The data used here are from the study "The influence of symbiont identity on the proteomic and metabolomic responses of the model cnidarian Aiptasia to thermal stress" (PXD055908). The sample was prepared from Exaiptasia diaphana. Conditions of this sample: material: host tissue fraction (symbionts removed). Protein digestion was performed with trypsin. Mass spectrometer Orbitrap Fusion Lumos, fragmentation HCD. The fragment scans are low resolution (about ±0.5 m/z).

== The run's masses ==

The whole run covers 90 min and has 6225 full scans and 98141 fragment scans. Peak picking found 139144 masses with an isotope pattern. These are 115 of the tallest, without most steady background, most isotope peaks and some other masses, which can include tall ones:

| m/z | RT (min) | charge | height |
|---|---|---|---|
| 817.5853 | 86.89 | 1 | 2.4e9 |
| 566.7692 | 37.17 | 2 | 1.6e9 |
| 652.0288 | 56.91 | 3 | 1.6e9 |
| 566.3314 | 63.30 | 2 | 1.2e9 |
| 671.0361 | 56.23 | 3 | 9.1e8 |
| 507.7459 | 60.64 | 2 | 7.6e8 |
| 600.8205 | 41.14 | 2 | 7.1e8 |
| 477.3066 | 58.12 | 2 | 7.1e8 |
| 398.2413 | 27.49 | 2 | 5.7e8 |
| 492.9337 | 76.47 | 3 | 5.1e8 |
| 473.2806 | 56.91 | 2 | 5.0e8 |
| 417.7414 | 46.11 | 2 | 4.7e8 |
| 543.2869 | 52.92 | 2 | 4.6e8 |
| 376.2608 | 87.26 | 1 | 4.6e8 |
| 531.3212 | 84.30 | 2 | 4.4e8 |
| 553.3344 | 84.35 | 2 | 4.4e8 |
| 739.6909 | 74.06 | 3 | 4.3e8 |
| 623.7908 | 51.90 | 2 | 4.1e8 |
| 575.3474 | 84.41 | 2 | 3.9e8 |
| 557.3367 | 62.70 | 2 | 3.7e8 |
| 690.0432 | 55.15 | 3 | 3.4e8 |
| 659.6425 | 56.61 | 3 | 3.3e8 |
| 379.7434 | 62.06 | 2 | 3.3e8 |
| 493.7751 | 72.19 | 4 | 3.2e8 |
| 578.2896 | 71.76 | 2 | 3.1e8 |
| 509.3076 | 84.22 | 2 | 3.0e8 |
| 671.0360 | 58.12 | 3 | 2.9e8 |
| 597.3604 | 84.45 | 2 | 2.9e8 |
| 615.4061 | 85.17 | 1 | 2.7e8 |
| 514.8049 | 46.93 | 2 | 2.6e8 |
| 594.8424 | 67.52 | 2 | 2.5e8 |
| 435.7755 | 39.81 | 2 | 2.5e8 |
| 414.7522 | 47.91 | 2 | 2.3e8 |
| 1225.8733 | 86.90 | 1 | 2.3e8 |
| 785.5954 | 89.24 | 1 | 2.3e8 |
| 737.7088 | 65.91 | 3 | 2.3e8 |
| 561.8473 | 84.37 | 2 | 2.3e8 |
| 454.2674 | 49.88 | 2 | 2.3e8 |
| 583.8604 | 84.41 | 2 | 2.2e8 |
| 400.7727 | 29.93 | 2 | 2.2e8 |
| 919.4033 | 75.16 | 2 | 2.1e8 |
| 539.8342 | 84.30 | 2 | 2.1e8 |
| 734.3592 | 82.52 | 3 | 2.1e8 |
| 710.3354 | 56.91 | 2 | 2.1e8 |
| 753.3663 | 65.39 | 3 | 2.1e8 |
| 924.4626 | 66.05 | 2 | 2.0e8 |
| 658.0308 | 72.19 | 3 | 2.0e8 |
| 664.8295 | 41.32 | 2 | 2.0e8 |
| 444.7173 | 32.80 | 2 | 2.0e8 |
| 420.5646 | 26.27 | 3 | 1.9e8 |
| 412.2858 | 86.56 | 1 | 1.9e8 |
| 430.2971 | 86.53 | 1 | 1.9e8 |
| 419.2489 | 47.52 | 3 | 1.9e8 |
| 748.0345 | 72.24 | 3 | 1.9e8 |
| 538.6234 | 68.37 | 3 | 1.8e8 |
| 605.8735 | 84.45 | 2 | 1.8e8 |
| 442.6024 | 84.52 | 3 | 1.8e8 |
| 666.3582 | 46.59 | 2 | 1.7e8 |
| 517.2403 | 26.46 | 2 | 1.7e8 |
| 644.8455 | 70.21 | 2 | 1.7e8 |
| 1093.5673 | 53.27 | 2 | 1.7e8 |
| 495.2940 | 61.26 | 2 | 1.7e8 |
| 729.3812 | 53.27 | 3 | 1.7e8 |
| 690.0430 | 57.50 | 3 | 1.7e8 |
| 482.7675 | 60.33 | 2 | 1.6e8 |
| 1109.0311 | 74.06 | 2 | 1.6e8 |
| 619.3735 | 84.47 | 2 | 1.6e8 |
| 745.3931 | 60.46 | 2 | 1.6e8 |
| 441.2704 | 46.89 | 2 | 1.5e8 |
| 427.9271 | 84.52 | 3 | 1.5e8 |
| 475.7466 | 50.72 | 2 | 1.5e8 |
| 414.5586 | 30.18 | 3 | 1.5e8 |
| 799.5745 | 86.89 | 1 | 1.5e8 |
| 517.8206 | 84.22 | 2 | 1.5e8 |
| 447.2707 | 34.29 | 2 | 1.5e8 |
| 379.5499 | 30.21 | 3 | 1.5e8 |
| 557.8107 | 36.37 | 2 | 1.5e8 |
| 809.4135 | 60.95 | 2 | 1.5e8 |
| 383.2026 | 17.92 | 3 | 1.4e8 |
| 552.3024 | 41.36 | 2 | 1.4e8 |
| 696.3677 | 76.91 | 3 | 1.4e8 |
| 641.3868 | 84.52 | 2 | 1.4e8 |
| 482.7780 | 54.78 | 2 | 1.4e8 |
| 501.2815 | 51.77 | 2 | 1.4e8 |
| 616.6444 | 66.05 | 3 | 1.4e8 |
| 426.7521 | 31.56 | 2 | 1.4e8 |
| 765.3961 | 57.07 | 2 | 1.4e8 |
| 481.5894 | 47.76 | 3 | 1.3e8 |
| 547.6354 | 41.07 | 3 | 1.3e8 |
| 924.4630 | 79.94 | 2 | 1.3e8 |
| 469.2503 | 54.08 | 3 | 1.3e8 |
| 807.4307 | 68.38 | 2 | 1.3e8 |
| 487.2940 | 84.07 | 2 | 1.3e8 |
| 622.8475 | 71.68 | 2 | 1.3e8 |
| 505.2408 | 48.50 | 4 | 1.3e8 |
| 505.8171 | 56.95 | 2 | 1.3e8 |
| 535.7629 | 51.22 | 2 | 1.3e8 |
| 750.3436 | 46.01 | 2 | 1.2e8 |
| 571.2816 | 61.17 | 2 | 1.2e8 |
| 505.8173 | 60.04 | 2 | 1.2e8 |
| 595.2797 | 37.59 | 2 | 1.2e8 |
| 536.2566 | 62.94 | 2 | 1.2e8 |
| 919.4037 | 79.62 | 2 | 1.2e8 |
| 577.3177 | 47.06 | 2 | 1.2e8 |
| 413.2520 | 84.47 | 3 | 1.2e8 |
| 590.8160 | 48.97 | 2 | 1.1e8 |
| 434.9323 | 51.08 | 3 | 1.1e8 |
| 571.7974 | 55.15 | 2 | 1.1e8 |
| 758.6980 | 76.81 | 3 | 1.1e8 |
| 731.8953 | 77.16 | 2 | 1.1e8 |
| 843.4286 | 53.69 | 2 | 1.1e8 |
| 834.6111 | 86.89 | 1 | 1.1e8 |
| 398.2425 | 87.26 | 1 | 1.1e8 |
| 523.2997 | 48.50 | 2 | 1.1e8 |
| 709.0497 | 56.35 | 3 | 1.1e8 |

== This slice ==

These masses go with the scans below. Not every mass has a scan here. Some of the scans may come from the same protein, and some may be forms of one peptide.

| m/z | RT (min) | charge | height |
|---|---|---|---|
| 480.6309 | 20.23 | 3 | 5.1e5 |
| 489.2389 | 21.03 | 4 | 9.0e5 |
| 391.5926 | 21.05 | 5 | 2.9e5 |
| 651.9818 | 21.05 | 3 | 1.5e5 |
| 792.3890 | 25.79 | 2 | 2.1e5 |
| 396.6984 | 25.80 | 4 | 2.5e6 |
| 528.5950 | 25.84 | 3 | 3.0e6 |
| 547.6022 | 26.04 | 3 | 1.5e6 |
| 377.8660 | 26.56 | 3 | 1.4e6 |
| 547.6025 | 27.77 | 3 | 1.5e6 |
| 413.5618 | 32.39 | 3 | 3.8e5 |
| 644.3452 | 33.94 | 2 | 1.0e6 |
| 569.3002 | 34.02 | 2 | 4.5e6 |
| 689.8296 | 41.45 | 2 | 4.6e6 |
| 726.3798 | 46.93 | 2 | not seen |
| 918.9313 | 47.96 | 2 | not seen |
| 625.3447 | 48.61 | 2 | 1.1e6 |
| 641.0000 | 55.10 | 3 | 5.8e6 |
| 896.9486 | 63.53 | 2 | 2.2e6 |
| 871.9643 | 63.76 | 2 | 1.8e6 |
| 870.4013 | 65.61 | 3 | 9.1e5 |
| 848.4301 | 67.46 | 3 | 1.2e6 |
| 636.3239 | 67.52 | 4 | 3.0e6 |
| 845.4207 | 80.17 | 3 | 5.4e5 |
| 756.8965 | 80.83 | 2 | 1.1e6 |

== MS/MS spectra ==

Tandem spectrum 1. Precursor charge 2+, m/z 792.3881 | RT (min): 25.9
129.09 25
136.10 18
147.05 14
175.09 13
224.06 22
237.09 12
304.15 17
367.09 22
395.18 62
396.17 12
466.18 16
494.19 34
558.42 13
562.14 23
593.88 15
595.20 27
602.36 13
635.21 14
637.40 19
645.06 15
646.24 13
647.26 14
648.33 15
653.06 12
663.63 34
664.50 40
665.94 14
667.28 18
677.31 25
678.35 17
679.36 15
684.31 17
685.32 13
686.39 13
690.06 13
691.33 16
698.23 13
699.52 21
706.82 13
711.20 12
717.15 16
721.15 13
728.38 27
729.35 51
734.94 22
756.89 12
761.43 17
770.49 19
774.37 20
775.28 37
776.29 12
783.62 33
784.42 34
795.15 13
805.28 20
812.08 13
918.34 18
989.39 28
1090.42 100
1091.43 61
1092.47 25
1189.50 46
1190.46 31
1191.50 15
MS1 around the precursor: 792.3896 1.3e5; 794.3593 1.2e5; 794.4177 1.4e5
Ion assignments:
175.09,y1 +R
304.15,y2 +E
562.14,y4 +EE
677.31,y5 +D
805.28,y6 +K
918.34,y7 +L
989.39,y8 +A
1090.42,y9 +T
1189.50,y10 +V
663.63,y11(2+) +H
699.52,y12(2+) +A
734.94,y13(2+) +A
395.18,b4
494.19,b5 +V
595.20,b6 +T
367.09,a4
466.18,a5
783.62,precursor-H2O(2+)
396.17,b4 isotope
1091.43,y9 isotope
1190.46,y10 isotope
Leading candidate: DAAHVTALKDEEER (prob. 99%)
From: FERM domain-containing protein (A0A913WV74)

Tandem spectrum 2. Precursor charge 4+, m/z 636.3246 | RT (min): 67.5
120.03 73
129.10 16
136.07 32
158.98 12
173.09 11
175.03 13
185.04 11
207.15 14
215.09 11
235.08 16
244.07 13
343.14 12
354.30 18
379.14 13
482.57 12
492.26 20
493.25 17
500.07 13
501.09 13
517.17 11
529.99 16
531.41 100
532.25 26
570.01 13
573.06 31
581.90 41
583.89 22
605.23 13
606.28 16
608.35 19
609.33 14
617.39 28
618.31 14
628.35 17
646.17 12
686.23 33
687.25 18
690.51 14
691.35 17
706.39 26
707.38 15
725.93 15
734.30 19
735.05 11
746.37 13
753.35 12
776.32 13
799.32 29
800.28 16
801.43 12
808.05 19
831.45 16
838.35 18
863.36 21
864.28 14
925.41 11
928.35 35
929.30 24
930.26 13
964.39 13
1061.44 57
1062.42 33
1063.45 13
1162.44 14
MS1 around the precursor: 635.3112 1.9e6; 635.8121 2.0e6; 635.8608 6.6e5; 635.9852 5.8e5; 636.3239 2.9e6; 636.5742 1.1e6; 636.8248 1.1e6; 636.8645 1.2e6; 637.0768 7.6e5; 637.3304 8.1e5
Ion assignments:
175.03,y1 +R
517.17,y4 +TIK
776.32,y7 +SGD
863.36,y8 +S
964.39,y9 +T
1061.44,y10 +P
531.41,y10(2+)
617.39,y12(2+) +AT
734.30,y14(2+) +SF
808.05,y15(2+) +F
244.07,b2 +KD
686.23,b6
799.32,b7 +L
928.35,b8 +E
608.35,y12-H2O(2+)
646.17,b11-H2O(2+)
831.45,b15-H2O(2+)
581.90,y11(2+) or b10(2+)
1162.44,b10 or y11
120.03,imm. F
687.25,b6 isotope
800.28,b7 isotope
864.28,y8 isotope
929.30,b8 isotope
1062.42,y10 isotope
Leading candidate: KDEAELLEFSFATPTSSGDTIKR (prob. 99%)
From: FERM domain-containing protein (A0A913WV74)

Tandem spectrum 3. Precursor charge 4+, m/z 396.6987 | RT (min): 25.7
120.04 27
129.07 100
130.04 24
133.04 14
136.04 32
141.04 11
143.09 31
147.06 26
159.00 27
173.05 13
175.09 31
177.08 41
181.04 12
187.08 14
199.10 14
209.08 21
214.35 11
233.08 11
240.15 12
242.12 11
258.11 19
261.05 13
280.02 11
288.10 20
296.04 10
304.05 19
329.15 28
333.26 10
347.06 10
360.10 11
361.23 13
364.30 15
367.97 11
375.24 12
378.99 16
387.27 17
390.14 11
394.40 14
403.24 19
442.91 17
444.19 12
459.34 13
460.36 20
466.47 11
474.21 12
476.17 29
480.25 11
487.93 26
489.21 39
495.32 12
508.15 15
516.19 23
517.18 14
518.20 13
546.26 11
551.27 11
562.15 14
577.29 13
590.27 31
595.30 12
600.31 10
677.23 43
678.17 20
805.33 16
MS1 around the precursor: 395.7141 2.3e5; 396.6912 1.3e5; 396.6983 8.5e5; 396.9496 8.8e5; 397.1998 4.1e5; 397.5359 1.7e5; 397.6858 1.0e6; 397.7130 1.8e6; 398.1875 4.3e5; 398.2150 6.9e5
The same neutral mass as scan 1, at another charge and at about the same time. The peaks in common include scan 1's y1, y2, y4, y5 and y6.
Ion assignments:
175.09,y1 +R
304.05,y2 +E
562.15,y4 +EE
677.23,y5 +D
805.33,y6 +K
495.32,y8(2+) +AL
187.08,b2 +DA
258.11,b3 +A
390.14,b8(2+)
476.17,b5-H2O
577.29,b6-H2O
159.00,a2
595.30,b6 or y10(2+)
678.17,y5 isotope
Leading candidate: DAAHVTALKDEEER (prob. 99%)
From: FERM domain-containing protein (A0A913WV74)

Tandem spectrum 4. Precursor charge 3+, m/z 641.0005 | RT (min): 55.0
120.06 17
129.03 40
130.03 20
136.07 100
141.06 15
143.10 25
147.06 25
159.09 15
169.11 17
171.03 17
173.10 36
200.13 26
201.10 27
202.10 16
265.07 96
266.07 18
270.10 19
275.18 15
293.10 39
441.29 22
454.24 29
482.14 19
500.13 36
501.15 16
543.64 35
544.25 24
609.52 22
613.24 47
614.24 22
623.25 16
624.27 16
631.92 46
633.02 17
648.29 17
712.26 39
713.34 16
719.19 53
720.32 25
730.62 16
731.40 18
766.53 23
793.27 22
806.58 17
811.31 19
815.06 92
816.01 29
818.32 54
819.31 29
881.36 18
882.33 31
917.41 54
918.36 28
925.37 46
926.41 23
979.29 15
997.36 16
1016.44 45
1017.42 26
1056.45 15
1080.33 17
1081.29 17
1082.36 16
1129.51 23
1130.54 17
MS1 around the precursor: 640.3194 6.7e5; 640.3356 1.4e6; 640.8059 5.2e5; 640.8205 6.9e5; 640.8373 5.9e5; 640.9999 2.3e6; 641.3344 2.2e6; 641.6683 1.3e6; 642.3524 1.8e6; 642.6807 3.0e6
Ion assignments:
147.06,y1 +K
275.18,y2 +K
648.29,y5 +DEE
719.19,y6 +A
818.32,y7 +V
917.41,y8 +V
1016.44,y9 +V
1129.51,y10 +I
766.53,y14(2+)
815.06,y15(2+) +P
293.10,b2 +YE
129.03,y1-H2O
265.07,a2
543.64,y15(3+) or b10-H2O(2+)
136.07,imm. Y
720.32,y6 isotope
819.31,y7 isotope
918.36,y8 isotope
1017.42,y9 isotope
1130.54,y10 isotope
Leading candidate: YEPATTEIVVVADEEKK (prob. 99%)
From: FERM domain-containing protein (A0A913WV74)

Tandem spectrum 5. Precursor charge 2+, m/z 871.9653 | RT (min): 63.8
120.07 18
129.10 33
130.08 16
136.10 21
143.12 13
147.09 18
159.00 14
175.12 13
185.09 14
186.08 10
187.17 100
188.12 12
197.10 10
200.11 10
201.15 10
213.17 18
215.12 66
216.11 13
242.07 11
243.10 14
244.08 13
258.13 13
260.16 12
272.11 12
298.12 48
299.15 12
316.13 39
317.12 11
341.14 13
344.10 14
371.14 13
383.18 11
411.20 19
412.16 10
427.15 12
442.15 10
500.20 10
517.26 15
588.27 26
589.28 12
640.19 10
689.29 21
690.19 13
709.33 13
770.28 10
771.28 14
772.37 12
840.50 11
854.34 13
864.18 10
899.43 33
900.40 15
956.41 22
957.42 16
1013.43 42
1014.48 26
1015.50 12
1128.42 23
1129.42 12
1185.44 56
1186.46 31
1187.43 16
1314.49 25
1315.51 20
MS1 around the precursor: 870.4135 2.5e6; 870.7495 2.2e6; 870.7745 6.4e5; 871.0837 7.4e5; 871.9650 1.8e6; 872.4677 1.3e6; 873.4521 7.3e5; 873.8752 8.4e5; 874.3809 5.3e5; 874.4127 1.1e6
Ion assignments:
147.09,y1 +K
260.16,y2 +L
517.26,y4 +QE
588.27,y5 +A
689.29,y6 +T
899.43,y8 +PL
956.41,y9 +G
1013.43,y10 +G
1128.42,y11 +D
1185.44,y12 +G
1314.49,y13 +E
215.12,b2 +TI
316.13,b3 +T
129.10,y1-H2O
242.07,y2-H2O
243.10,y2-NH3
371.14,y3-H2O
500.20,y4-NH3
197.10,b2-H2O
298.12,b3-H2O
411.20,b4-H2O
187.17,a2
589.28,y5 isotope
900.40,y8 isotope
957.42,y9 isotope
1014.48,y10 isotope
1129.42,y11 isotope
1186.46,y12 isotope
1315.51,y13 isotope
Leading candidate: TITIEGDGGPLTAQELK (prob. 99%)
From: FERM domain-containing protein (A0A913WV74)

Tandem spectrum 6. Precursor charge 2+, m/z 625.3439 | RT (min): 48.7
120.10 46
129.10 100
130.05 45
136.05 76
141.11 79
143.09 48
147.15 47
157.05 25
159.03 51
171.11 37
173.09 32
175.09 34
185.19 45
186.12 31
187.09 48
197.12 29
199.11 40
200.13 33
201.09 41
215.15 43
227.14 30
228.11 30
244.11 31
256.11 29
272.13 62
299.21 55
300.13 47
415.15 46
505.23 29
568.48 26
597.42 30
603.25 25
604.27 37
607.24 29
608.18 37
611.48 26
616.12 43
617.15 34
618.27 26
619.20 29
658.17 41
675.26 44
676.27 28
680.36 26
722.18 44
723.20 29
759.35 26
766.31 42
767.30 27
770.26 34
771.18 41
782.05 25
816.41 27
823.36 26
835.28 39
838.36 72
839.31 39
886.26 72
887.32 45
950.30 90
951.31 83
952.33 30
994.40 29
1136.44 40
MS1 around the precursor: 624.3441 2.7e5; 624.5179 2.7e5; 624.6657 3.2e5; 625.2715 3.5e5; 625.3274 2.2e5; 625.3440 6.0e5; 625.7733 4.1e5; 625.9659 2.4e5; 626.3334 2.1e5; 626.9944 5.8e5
Ion assignments:
147.15,y1 +K
505.23,y5
604.27,y6 +V
675.26,y7 +A
838.36,y8 +Y
1136.44,y11 +GQL
171.11,b2 +IG
299.21,b3 +Q
816.41,b8
129.10,y1-H2O
143.09,a2
616.12,precursor-H2O(2+)
136.05,imm. Y
839.31,y8 isotope
Leading candidate: IGQLYAVAEASK (prob. 98%)
From: Phosphatidylinositol transfer protein N-terminal domain-containing protein (A0A913Y5N7)

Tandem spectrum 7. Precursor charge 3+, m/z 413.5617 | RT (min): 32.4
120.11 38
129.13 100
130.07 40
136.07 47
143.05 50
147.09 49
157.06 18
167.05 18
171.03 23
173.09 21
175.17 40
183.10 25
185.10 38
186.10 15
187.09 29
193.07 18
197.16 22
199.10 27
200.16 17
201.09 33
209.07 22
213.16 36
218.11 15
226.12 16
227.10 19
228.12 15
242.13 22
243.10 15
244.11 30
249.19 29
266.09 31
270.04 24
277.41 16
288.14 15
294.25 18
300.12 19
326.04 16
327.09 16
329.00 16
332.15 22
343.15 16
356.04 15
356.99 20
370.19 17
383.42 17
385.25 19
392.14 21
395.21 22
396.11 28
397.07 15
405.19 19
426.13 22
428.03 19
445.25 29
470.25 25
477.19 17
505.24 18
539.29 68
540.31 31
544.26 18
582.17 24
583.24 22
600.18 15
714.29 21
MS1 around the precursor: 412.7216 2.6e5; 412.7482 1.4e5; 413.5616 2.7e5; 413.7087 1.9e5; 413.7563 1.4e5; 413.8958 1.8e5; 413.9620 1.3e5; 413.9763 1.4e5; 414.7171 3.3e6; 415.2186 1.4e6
Ion assignments:
147.09,y1 +K
218.11,y2 +A
332.15,y3 +N
445.25,y4 +I
544.26,y5 +V
714.29,y7 +GL
266.09,b2 +AH[+57.0215]
426.13,b3 +C[+57.0215]
582.17,b5 +VG
129.13,y1-H2O
Leading candidate: AH[+57.0215]C[+57.0215]VGLVINAK (prob. 55%); [+57.0215]-AHC[+57.0215]VGLVINAK (prob. 30%)
These differ only in where the modification sits.
From: Interferon-induced protein 44-like (A0A913Y6I4)

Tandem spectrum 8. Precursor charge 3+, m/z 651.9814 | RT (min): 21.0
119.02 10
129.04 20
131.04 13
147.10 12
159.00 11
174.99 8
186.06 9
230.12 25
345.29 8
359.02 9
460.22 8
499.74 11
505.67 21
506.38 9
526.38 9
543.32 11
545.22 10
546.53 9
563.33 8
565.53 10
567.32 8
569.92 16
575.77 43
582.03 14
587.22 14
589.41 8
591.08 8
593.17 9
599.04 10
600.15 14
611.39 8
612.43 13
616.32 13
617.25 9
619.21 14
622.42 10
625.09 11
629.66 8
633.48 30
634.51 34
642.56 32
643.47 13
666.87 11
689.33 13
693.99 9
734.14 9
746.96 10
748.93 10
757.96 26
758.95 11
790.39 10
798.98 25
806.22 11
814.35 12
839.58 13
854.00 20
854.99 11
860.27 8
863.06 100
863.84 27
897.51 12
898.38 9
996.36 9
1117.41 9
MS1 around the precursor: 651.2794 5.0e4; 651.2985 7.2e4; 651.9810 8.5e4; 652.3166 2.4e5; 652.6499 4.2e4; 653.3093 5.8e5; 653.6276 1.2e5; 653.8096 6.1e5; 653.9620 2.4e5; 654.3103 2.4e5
Ion assignments:
147.10,y1 +K
757.96,y12(2+)
814.35,y13(2+) +I
863.06,y14(2+) +P
230.12,b2 +TQ
633.48,b11(2+)
129.04,y1-H2O
575.77,b10(2+) or y14(3+)
689.33,y5 or y11(2+)
Leading candidate: TQPIHTIEDDDDDRRK (prob. 99%)
From: FERM domain-containing protein (A0A913WV74)

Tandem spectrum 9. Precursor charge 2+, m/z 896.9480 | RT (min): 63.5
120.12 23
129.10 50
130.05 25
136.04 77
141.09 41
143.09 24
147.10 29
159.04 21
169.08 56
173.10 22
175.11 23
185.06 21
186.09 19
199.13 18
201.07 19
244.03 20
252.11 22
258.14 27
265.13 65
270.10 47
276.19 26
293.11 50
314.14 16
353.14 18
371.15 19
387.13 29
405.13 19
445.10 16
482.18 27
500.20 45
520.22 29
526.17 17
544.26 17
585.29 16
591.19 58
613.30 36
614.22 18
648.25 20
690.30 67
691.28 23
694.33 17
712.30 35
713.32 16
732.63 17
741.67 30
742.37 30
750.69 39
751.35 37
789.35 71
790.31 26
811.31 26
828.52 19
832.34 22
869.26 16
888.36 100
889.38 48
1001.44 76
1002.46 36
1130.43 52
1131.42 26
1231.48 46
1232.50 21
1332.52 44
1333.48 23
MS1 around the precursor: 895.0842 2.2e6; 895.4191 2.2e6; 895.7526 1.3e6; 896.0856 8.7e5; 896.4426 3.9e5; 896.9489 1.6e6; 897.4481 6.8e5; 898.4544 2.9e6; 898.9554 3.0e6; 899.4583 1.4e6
Relative to scan 4, the neutral mass is about 128.10 Da lighter. Recurring here: scan 4's b2 and y1. Moved by the same mass: that scan's y5 to 520.22 (y4 here), y6 to 591.19 (y5 here), y7 to 690.30 (y6 here), y8 to 789.35 (y7 here), y9 to 888.36 (y8 here).
Ion assignments:
147.10,y1 +K
276.19,y2 +E
405.13,y3 +E
520.22,y4 +D
591.19,y5 +A
690.30,y6 +V
789.35,y7 +V
888.36,y8 +V
1001.44,y9 +I
1130.43,y10 +E
1231.48,y11 +T
1332.52,y12 +T
750.69,y14(2+) +PA
293.11,b2 +YE
129.10,y1-H2O
258.14,y2-H2O
387.13,y3-H2O
544.26,b5-H2O
265.13,a2
691.28,y6 isotope
790.31,y7 isotope
889.38,y8 isotope
1002.46,y9 isotope
1131.42,y10 isotope
1232.50,y11 isotope
1333.48,y12 isotope
Leading candidate: YEPATTEIVVVADEEK (prob. 99%)
From: FERM domain-containing protein (A0A913WV74)

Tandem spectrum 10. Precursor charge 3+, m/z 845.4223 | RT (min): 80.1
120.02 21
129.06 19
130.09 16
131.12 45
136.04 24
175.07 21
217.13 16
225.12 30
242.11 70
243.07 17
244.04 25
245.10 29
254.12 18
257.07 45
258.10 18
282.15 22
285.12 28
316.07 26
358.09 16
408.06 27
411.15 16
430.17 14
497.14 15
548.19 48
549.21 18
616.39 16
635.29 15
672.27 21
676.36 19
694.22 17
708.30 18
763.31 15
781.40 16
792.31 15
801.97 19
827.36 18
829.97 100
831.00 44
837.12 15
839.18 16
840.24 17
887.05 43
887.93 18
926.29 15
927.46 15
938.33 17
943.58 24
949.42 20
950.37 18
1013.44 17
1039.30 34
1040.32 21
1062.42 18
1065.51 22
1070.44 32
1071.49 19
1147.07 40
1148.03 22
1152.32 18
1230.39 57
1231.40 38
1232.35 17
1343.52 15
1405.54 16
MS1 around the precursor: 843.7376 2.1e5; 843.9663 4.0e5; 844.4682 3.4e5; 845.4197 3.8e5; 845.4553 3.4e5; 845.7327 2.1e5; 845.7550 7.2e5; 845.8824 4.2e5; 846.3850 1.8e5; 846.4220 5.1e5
Ion assignments:
175.07,y1 +R
548.19,y4 +PLY
676.36,y5 +K
926.29,y7 +SY
1013.44,y8 +S
1070.44,y9 +G
1230.39,y10 +C[+57.0215]
1343.52,y11 +I
708.30,y12(2+) +A
781.40,y13(2+) +F
829.97,y14(2+) +P
887.05,y15(2+) +N
943.58,y16(2+) +L
1065.51,y18(2+) +DE
1147.07,y19(2+) +Y
242.11,b2 +LQ
672.27,y11(2+) or y17(3+)
120.02,imm. F
136.04,imm. Y
549.21,y4 isotope
1071.49,y9 isotope
1231.40,y10 isotope
Leading candidate: LQYDELNPFAIC[+57.0215]GSSYKPLYR (prob. 99%)
From: Coatomer subunit alpha (A0A913WTH0)

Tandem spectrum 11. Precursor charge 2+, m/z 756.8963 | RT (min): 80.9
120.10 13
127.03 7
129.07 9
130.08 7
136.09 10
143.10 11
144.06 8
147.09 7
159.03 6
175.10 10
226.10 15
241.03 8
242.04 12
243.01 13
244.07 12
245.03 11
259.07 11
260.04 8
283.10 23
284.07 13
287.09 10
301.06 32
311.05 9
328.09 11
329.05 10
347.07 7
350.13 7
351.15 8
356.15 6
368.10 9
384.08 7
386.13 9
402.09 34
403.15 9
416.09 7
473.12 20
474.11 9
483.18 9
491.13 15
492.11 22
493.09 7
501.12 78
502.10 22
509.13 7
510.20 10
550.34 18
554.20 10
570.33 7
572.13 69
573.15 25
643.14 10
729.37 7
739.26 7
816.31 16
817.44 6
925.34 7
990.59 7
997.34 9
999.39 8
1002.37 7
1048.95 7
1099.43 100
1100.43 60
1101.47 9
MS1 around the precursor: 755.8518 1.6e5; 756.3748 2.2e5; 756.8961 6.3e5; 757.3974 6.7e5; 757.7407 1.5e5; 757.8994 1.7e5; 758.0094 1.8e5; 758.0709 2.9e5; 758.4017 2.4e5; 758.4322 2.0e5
Ion assignments:
175.10,y1 +R
729.37,y6
816.31,y7 +S
1002.37,y8 +W
1099.43,y9 +P
550.34,y9(2+)
301.06,b3 +ENG
356.15,y6-H2O(2+)
226.10,b2-H2O
283.10,b3-H2O
483.18,a5
386.13,a4 or y3-NH3
159.03,imm. W
817.44,y7 isotope
1100.43,y9 isotope
Leading candidate: ENGIPWSINVLDR (prob. 99%)
From: Glycoside hydrolase family 5 domain-containing protein (A0A913YJH3)

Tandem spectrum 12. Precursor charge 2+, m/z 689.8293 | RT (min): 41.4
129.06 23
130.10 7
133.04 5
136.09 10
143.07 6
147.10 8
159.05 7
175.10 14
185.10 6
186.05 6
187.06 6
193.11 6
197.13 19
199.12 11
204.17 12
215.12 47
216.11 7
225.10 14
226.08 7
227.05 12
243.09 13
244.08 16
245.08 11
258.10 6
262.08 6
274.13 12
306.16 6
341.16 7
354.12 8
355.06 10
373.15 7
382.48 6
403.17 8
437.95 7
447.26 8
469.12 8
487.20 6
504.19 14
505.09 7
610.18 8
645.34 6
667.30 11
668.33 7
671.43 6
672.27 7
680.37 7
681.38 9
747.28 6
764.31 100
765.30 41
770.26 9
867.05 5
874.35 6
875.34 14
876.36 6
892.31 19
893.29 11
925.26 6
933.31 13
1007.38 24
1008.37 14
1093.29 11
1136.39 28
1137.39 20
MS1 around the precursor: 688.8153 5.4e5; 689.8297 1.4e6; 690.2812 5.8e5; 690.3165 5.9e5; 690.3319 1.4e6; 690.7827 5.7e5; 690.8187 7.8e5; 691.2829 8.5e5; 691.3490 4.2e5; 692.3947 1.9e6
Ion assignments:
175.10,y1 +R
274.13,y2 +V
403.17,y3 +E
504.19,y4 +T
667.30,y5 +Y
764.31,y6 +P
892.31,y7 +Q
1007.38,y8 +D
1136.39,y9 +E
243.09,b2 +EI
875.34,b7
747.28,y6-NH3
874.35,y7-H2O
225.10,b2-H2O
354.12,b3-H2O
355.06,b3-NH3
469.12,b4-H2O
215.12,a2
136.09,imm. Y
765.30,y6 isotope
876.36,b7 isotope
893.29,y7 isotope
1008.37,y8 isotope
1137.39,y9 isotope
Leading candidate: EIEDQPYTEVR (prob. 99%)
From: FERM domain-containing protein (A0A913WV74)

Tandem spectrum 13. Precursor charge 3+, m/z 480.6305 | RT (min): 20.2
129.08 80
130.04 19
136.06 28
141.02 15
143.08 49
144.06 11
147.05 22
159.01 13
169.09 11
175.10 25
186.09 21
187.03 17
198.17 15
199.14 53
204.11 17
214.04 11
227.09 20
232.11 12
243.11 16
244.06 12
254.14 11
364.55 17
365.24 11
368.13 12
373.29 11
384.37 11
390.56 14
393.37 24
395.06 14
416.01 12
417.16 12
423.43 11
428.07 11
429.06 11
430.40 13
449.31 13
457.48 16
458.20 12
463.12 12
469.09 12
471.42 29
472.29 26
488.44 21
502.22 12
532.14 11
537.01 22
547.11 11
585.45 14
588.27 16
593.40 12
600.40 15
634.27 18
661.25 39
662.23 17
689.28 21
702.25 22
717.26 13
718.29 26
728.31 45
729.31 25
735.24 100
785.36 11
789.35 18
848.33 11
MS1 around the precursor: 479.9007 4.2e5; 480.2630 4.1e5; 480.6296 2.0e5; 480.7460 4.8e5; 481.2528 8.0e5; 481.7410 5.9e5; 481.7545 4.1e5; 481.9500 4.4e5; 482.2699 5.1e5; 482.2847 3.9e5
Ion assignments:
147.05,y1 +K
488.44,y9(2+)
537.01,y10(2+) +P
585.45,y11(2+) +P
368.13,b4
129.08,y1-H2O
254.14,b3-NH3
243.11,a3
Leading candidate: QAAPPPPALKPKPK (prob. 90%)
From: FERM domain-containing protein (A0A913WV74)

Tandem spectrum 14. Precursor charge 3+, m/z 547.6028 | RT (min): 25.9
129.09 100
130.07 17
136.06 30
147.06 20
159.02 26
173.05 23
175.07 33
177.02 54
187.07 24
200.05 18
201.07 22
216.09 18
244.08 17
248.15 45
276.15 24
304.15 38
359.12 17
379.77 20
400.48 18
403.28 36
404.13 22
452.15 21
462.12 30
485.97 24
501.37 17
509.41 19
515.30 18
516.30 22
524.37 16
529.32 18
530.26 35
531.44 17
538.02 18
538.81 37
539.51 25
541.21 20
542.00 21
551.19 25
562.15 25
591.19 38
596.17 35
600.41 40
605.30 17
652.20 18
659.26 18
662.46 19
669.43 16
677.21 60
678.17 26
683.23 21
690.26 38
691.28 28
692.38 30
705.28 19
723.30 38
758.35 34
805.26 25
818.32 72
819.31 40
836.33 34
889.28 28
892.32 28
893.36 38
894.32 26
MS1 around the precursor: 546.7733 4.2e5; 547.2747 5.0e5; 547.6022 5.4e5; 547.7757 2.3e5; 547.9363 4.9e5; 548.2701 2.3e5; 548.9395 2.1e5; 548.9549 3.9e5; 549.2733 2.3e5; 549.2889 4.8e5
Against scan 3, the neutral mass is about 57.02 Da heavier. Recurring here: scan 3's b2, y1, y2, y4, y5 and y6.
Ion assignments:
175.07,y1 +R
304.15,y2 +E
562.15,y4 +EE
677.21,y5 +D
805.26,y6 +K
403.28,y6(2+)
692.38,y11(2+)
462.12,y11(3+)
187.07,b2 +DA
452.15,b4 +AH[+57.0215]
551.19,b5 +V
276.15,b5(2+)
652.20,b6 +T
723.30,b7 +A
836.33,b8 +L
669.43,b12(2+)
659.26,y5-H2O
705.28,b7-H2O
159.02,a2
678.17,y5 isotope
Leading candidate: DAAH[+57.0215]VTALKDEEER (prob. 65%); [+57.0215]-DAAHVTALKDEEER (prob. 15%); D[+57.0215]AAHVTALKDEEER (prob. 10%)
These differ only in where the modification sits.
From: FERM domain-containing protein (A0A913WV74)

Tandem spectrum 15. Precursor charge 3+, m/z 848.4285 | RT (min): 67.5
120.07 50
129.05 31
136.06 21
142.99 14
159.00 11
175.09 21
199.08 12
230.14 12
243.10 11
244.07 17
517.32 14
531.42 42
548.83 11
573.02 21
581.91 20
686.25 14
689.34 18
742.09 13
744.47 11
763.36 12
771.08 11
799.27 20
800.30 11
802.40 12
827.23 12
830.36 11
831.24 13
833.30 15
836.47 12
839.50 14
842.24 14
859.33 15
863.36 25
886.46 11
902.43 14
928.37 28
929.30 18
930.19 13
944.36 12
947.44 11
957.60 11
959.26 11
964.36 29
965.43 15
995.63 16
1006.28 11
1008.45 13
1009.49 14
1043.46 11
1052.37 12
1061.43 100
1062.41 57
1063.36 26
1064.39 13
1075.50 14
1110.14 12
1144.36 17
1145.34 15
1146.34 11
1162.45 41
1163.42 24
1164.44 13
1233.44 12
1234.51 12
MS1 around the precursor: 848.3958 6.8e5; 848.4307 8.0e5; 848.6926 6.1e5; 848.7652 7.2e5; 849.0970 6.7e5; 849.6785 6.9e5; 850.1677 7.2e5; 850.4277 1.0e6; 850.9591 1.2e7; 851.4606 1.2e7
Ion assignments:
175.09,y1 +R
517.32,y4 +TIK
689.34,y6 +GD
863.36,y8 +SS
964.36,y9 +T
1061.43,y10 +P
531.42,y10(2+)
1233.44,y12 +AT
244.07,b2 +KD
686.25,b6
799.27,b7 +L
928.37,b8 +E
1075.50,b9 +F
1043.46,y10-H2O
1162.45,b10 or y11
842.24,precursor-H2O(3+)
120.07,imm. F
800.30,b7 isotope
929.30,b8 isotope
965.43,y9 isotope
1062.41,y10 isotope
1234.51,y12 isotope
Leading candidate: KDEAELLEFSFATPTSSGDTIKR at M+1 (prob. 99%)
From: FERM domain-containing protein (A0A913WV74)

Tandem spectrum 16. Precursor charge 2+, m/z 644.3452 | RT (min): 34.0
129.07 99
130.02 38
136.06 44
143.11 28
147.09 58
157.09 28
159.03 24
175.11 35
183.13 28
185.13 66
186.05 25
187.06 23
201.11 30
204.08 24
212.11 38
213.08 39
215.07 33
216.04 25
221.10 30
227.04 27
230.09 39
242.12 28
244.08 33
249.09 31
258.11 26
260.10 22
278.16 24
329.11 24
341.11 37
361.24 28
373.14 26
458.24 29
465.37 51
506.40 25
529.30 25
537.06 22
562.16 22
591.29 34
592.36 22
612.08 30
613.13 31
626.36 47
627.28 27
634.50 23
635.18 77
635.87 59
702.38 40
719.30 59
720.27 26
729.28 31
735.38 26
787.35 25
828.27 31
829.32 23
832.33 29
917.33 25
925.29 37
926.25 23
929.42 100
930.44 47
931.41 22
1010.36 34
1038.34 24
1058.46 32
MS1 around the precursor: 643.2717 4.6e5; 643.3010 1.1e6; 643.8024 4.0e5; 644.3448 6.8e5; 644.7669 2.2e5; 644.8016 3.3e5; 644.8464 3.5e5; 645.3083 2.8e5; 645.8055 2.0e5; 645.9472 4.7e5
Ion assignments:
147.09,y1 +K
260.10,y2 +I
361.24,y3 +T
591.29,y5 +TE
719.30,y6 +Q
832.33,y7 +I
929.42,y8 +P
465.37,y8(2+)
1058.46,y9 +E
230.09,b2 +QT
129.07,y1-H2O
242.12,y2-H2O
212.11,b2-H2O
341.11,b3-H2O
635.18,precursor-H2O(2+)
720.27,y6 isotope
930.44,y8 isotope
Leading candidate: QTEPIQTETIK (prob. 99%)
From: FERM domain-containing protein (A0A913WV74)

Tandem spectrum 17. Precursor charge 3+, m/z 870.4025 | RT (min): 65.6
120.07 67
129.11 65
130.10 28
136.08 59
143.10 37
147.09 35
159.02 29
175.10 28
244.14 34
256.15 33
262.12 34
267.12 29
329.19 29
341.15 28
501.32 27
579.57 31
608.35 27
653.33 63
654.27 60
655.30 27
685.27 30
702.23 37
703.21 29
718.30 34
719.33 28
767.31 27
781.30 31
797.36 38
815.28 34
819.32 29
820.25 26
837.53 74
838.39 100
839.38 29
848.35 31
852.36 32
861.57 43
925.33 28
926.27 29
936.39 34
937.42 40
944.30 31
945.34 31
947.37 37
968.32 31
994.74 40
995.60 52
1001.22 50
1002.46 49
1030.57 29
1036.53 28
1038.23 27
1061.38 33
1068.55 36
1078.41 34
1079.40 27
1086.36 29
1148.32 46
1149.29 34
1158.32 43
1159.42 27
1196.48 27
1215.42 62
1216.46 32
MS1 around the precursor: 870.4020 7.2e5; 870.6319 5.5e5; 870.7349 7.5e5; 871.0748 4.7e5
Ion assignments:
147.09,y1 +K
262.12,y2 +D
718.30,y6
819.32,y7 +T
947.37,y8 +Q
1061.38,y9 +N
1158.32,y10 +P
1215.42,y11 +G
608.35,y11(2+)
267.12,b2 +EH
702.23,b6
815.28,b7 +L
944.30,b8 +E
1001.22,b9 +G
501.32,b9(2+)
1148.32,b10 +M[+15.9949]
1068.55,b19(2+)
129.11,y1-H2O
685.27,b6-NH3
926.27,b8-H2O
120.07,imm. F
136.08,imm. Y
1149.29,b10 isotope
1159.42,y10 isotope
1216.46,y11 isotope
Leading candidate: EHTGNYLEGM[+15.9949]VFGPNQTEDLVDK (prob. 99%)
From: FERM domain-containing protein (A0A913WV74)

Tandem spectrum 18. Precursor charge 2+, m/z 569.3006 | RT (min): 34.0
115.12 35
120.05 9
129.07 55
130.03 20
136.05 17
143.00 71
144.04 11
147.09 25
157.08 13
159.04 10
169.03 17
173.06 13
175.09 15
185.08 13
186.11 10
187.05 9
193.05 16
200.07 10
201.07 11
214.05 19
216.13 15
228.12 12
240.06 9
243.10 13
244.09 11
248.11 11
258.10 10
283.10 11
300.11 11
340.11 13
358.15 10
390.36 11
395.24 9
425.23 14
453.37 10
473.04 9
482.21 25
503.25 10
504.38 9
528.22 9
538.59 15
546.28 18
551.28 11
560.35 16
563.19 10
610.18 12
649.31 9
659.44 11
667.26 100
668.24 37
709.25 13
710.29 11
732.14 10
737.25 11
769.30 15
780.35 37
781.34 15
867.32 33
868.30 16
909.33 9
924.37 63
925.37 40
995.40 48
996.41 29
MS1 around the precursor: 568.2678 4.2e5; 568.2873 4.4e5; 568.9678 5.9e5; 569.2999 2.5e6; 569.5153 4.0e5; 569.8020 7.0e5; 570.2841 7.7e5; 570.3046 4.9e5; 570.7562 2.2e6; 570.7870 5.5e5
Ion assignments:
147.09,y1 +K
248.11,y2 +T
395.24,y3 +F
482.21,y4 +S
610.18,y5 +Q
667.26,y6 +G
780.35,y7 +I
867.32,y8 +S
924.37,y9 +G
995.40,y10 +A
143.00,b2 +AA
214.05,b3 +A
358.15,b5 +GS
528.22,b7 +IG
129.07,y1-H2O
649.31,y6-H2O
340.11,b5-H2O
115.12,a2
243.10,a4
560.35,precursor-H2O(2+)
120.05,imm. F
668.24,y6 isotope
781.34,y7 isotope
868.30,y8 isotope
925.37,y9 isotope
996.41,y10 isotope
Leading candidate: AAAGSIGQSFTK (prob. 99%)
From: Interferon-induced protein 44-like (A0A913Y6I4)

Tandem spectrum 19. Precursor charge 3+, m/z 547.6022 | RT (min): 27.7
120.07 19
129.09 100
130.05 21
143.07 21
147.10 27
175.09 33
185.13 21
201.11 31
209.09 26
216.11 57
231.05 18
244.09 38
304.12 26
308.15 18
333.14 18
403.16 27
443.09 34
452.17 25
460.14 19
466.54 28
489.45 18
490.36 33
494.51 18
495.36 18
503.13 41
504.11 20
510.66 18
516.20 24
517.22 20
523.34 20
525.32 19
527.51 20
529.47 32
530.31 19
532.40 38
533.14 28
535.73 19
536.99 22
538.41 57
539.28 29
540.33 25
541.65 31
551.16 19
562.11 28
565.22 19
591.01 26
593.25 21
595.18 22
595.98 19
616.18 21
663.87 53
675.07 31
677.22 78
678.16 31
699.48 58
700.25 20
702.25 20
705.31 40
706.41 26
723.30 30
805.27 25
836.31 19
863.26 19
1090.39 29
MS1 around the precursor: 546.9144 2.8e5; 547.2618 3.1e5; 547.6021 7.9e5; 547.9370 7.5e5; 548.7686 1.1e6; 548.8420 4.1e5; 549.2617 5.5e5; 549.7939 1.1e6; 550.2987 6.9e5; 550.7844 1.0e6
Ion assignments:
175.09,y1 +R
304.12,y2 +E
562.11,y4 +EE
677.22,y5 +D
805.27,y6 +K
403.16,y6(2+)
1090.39,y9 +TAL
595.18,y10(2+) +V
663.87,y11(2+) +H
443.09,y11(3+)
699.48,y12(2+) +A
490.36,y13(3+) +A
244.09,b2 +D[+57.0215]A
452.17,b4 +AH
551.16,b5 +V
723.30,b7 +TA
836.31,b8 +L
533.14,b5-H2O
705.31,b7-H2O
216.11,a2
541.65,precursor-H2O(3+)
678.16,y5 isotope
Leading candidate: D[+57.0215]AAHVTALKDEEER (prob. 45%); [+57.0215]-DAAHVTALKDEEER (prob. 25%)
These differ only in where the modification sits.
From: FERM domain-containing protein (A0A913WV74), if the peptide is right

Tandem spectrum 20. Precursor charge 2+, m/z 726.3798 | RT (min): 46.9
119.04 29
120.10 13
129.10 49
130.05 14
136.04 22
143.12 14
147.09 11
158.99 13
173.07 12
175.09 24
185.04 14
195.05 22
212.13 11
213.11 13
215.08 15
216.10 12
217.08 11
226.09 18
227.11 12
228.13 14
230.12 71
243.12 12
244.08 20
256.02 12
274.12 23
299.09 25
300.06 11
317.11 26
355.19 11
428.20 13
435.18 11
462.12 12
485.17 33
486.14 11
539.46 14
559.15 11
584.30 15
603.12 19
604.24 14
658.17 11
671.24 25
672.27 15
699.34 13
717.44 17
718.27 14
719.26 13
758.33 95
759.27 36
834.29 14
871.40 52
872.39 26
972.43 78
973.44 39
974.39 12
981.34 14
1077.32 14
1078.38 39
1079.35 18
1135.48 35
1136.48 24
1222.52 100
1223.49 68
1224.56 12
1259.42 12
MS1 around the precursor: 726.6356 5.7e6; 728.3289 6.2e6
Ion assignments:
175.09,y1 +R
274.12,y2 +V
428.20,y4 +GP
485.17,y5 +G
584.30,y6 +V
671.24,y7 +S
758.33,y8 +S
871.40,y9 +I
972.43,y10 +T
1135.48,y11 +Y
1222.52,y12 +S
230.12,b2 +TQ
317.11,b3 +S
256.02,y2-H2O
299.09,b3-H2O
462.12,b4-H2O
717.44,precursor-H2O(2+)
136.04,imm. Y
486.14,y5 isotope
759.27,y8 isotope
872.39,y9 isotope
973.44,y10 isotope
1136.48,y11 isotope
1223.49,y12 isotope
Leading candidate: TQSYTISSVGGPVR (prob. 99%)
From: FERM domain-containing protein (A0A913WV74)

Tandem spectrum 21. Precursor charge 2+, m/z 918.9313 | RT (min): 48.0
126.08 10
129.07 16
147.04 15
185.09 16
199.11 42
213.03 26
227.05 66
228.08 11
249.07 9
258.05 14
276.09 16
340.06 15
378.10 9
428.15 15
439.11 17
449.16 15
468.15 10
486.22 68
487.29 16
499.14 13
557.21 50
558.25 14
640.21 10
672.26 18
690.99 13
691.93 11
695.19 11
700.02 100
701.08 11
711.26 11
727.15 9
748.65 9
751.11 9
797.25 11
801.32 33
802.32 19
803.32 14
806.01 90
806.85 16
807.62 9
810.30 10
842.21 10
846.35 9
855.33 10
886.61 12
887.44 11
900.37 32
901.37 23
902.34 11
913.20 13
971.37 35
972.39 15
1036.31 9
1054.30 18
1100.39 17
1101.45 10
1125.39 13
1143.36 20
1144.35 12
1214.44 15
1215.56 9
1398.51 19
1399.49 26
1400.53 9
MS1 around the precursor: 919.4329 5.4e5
Ion assignments:
147.04,y1 +K
276.09,y2 +E
486.22,y4 +PL
557.21,y5 +A
672.26,y6 +D
801.32,y7 +E
900.37,y8 +V
971.37,y9 +A
1100.39,y10 +E
1214.44,y11 +N
1398.51,y13 +PS
700.02,y13(2+)
806.01,y15(2+) +PD
227.05,b2 +PE
439.11,b4 +PD
1036.31,b10
129.07,y1-H2O
258.05,y2-H2O
468.15,y4-H2O
199.11,a2
487.29,y4 isotope
558.25,y5 isotope
802.32,y7 isotope
901.37,y8 isotope
972.39,y9 isotope
1101.45,y10 isotope
1215.56,y11 isotope
Leading candidate: PEPDPSNEAVEDAPLEK (prob. 99%)
From: FERM domain-containing protein (A0A913WV74)

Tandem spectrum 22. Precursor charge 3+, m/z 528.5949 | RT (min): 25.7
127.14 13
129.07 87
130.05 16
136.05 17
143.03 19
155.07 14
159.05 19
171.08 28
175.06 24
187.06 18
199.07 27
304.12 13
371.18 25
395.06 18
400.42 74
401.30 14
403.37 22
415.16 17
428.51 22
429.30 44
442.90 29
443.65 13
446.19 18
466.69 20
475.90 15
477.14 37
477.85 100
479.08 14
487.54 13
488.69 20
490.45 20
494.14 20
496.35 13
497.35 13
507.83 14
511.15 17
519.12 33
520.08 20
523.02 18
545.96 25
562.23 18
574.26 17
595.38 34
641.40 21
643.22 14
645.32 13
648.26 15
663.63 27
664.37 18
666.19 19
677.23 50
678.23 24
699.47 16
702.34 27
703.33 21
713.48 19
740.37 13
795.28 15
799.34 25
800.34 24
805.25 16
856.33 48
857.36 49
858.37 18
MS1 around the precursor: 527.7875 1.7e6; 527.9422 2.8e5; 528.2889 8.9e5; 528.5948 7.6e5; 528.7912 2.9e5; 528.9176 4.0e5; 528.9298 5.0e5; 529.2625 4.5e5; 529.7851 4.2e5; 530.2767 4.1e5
The same neutral mass as scan 1, in a different charge state and at about the same time. The peaks in common include that scan's b4, b5, y1, y2, y4, y5, y6 and y12(2+).
Ion assignments:
175.06,y1 +R
304.12,y2 +E
562.23,y4 +EE
677.23,y5 +D
805.25,y6 +K
545.96,y9(2+) +TAL
699.47,y12(2+) +AHV
187.06,b2 +DA
395.06,b4 +AH
494.14,b5 +V
666.19,b7 +TA
415.16,y3-H2O
159.05,a2
595.38,y10(2+) or b6
678.23,y5 isotope
Leading candidate: DAAHVTALKDEEER (prob. 99%)
From: FERM domain-containing protein (A0A913WV74)

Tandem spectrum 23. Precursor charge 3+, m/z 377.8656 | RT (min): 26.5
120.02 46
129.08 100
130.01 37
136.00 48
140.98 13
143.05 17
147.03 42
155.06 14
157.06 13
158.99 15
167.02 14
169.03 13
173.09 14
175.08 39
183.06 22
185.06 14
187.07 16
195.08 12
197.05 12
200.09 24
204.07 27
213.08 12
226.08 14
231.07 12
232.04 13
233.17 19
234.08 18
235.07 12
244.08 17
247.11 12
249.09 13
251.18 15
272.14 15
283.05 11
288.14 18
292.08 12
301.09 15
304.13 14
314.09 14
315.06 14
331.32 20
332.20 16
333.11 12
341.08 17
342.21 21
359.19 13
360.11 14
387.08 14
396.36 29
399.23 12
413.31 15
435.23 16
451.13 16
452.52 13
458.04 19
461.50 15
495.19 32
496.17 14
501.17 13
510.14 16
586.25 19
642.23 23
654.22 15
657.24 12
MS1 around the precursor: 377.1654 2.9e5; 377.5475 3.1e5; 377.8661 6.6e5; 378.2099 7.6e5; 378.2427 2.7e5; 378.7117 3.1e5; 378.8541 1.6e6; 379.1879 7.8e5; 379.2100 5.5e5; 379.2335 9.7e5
Ion assignments: no ion series assigned
Leading candidate: no reliable match

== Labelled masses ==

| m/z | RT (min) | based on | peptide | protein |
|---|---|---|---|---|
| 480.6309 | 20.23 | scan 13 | QAAPPPPALKPKPK | FERM domain-containing protein (A0A913WV74) |
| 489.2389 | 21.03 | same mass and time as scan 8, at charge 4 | TQPIHTIEDDDDDRRK | FERM domain-containing protein (A0A913WV74) |
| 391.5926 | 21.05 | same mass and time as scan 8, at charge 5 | TQPIHTIEDDDDDRRK | FERM domain-containing protein (A0A913WV74) |
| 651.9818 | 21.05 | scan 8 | TQPIHTIEDDDDDRRK | FERM domain-containing protein (A0A913WV74) |
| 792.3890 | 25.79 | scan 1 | DAAHVTALKDEEER | FERM domain-containing protein (A0A913WV74) |
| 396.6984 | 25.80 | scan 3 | DAAHVTALKDEEER | FERM domain-containing protein (A0A913WV74) |
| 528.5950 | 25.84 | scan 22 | DAAHVTALKDEEER | FERM domain-containing protein (A0A913WV74) |
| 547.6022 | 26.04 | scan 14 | DAAH[+57.0215]VTALKDEEER (site uncertain) | FERM domain-containing protein (A0A913WV74) |
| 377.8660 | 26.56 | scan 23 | unlabelled | - |
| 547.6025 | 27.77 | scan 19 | D[+57.0215]AAHVTALKDEEER (only a guess) | FERM domain-containing protein (A0A913WV74), if the peptide is right |
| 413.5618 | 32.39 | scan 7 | AH[+57.0215]C[+57.0215]VGLVINAK (site uncertain) | Interferon-induced protein 44-like (A0A913Y6I4) |
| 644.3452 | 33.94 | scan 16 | QTEPIQTETIK | FERM domain-containing protein (A0A913WV74) |
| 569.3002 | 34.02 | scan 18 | AAAGSIGQSFTK | Interferon-induced protein 44-like (A0A913Y6I4) |
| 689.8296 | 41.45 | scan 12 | EIEDQPYTEVR | FERM domain-containing protein (A0A913WV74) |
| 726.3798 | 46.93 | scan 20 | TQSYTISSVGGPVR | FERM domain-containing protein (A0A913WV74) |
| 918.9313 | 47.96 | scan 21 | PEPDPSNEAVEDAPLEK | FERM domain-containing protein (A0A913WV74) |
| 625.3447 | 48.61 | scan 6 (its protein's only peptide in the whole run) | IGQLYAVAEASK | Phosphatidylinositol transfer protein N-terminal domain-containing protein (A0A913Y5N7) (rests on one peptide) |
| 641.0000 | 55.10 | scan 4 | YEPATTEIVVVADEEKK | FERM domain-containing protein (A0A913WV74) |
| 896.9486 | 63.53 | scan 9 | YEPATTEIVVVADEEK | FERM domain-containing protein (A0A913WV74) |
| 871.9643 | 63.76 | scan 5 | TITIEGDGGPLTAQELK | FERM domain-containing protein (A0A913WV74) |
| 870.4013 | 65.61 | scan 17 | EHTGNYLEGM[+15.9949]VFGPNQTEDLVDK | FERM domain-containing protein (A0A913WV74) |
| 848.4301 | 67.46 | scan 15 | KDEAELLEFSFATPTSSGDTIKR at M+1 | FERM domain-containing protein (A0A913WV74) |
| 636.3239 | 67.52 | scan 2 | KDEAELLEFSFATPTSSGDTIKR | FERM domain-containing protein (A0A913WV74) |
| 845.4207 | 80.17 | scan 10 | LQYDELNPFAIC[+57.0215]GSSYKPLYR | Coatomer subunit alpha (A0A913WTH0) |
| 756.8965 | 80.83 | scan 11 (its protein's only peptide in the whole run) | ENGIPWSINVLDR | Glycoside hydrolase family 5 domain-containing protein (A0A913YJH3) (rests on one peptide) |

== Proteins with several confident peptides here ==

- Scans 1, 2, 3, 4, 5, 8, 9, 12, 13, 14, 15, 16, 17, 20, 21 and 22: 12 peptides of FERM domain-containing protein (A0A913WV74). These scans cover residues 2-18, 162-184, 362-378, 474-487, 567-589, 615-628, 644-659, 721-731, 756-769, 842-852 and 864-880 of its 966 residues. Scan 19 may belong here too.
- Scans 7 and 18: 2 peptides of Interferon-induced protein 44-like (A0A913Y6I4). These scans cover residues 84-95 and 166-176 of its 297 residues.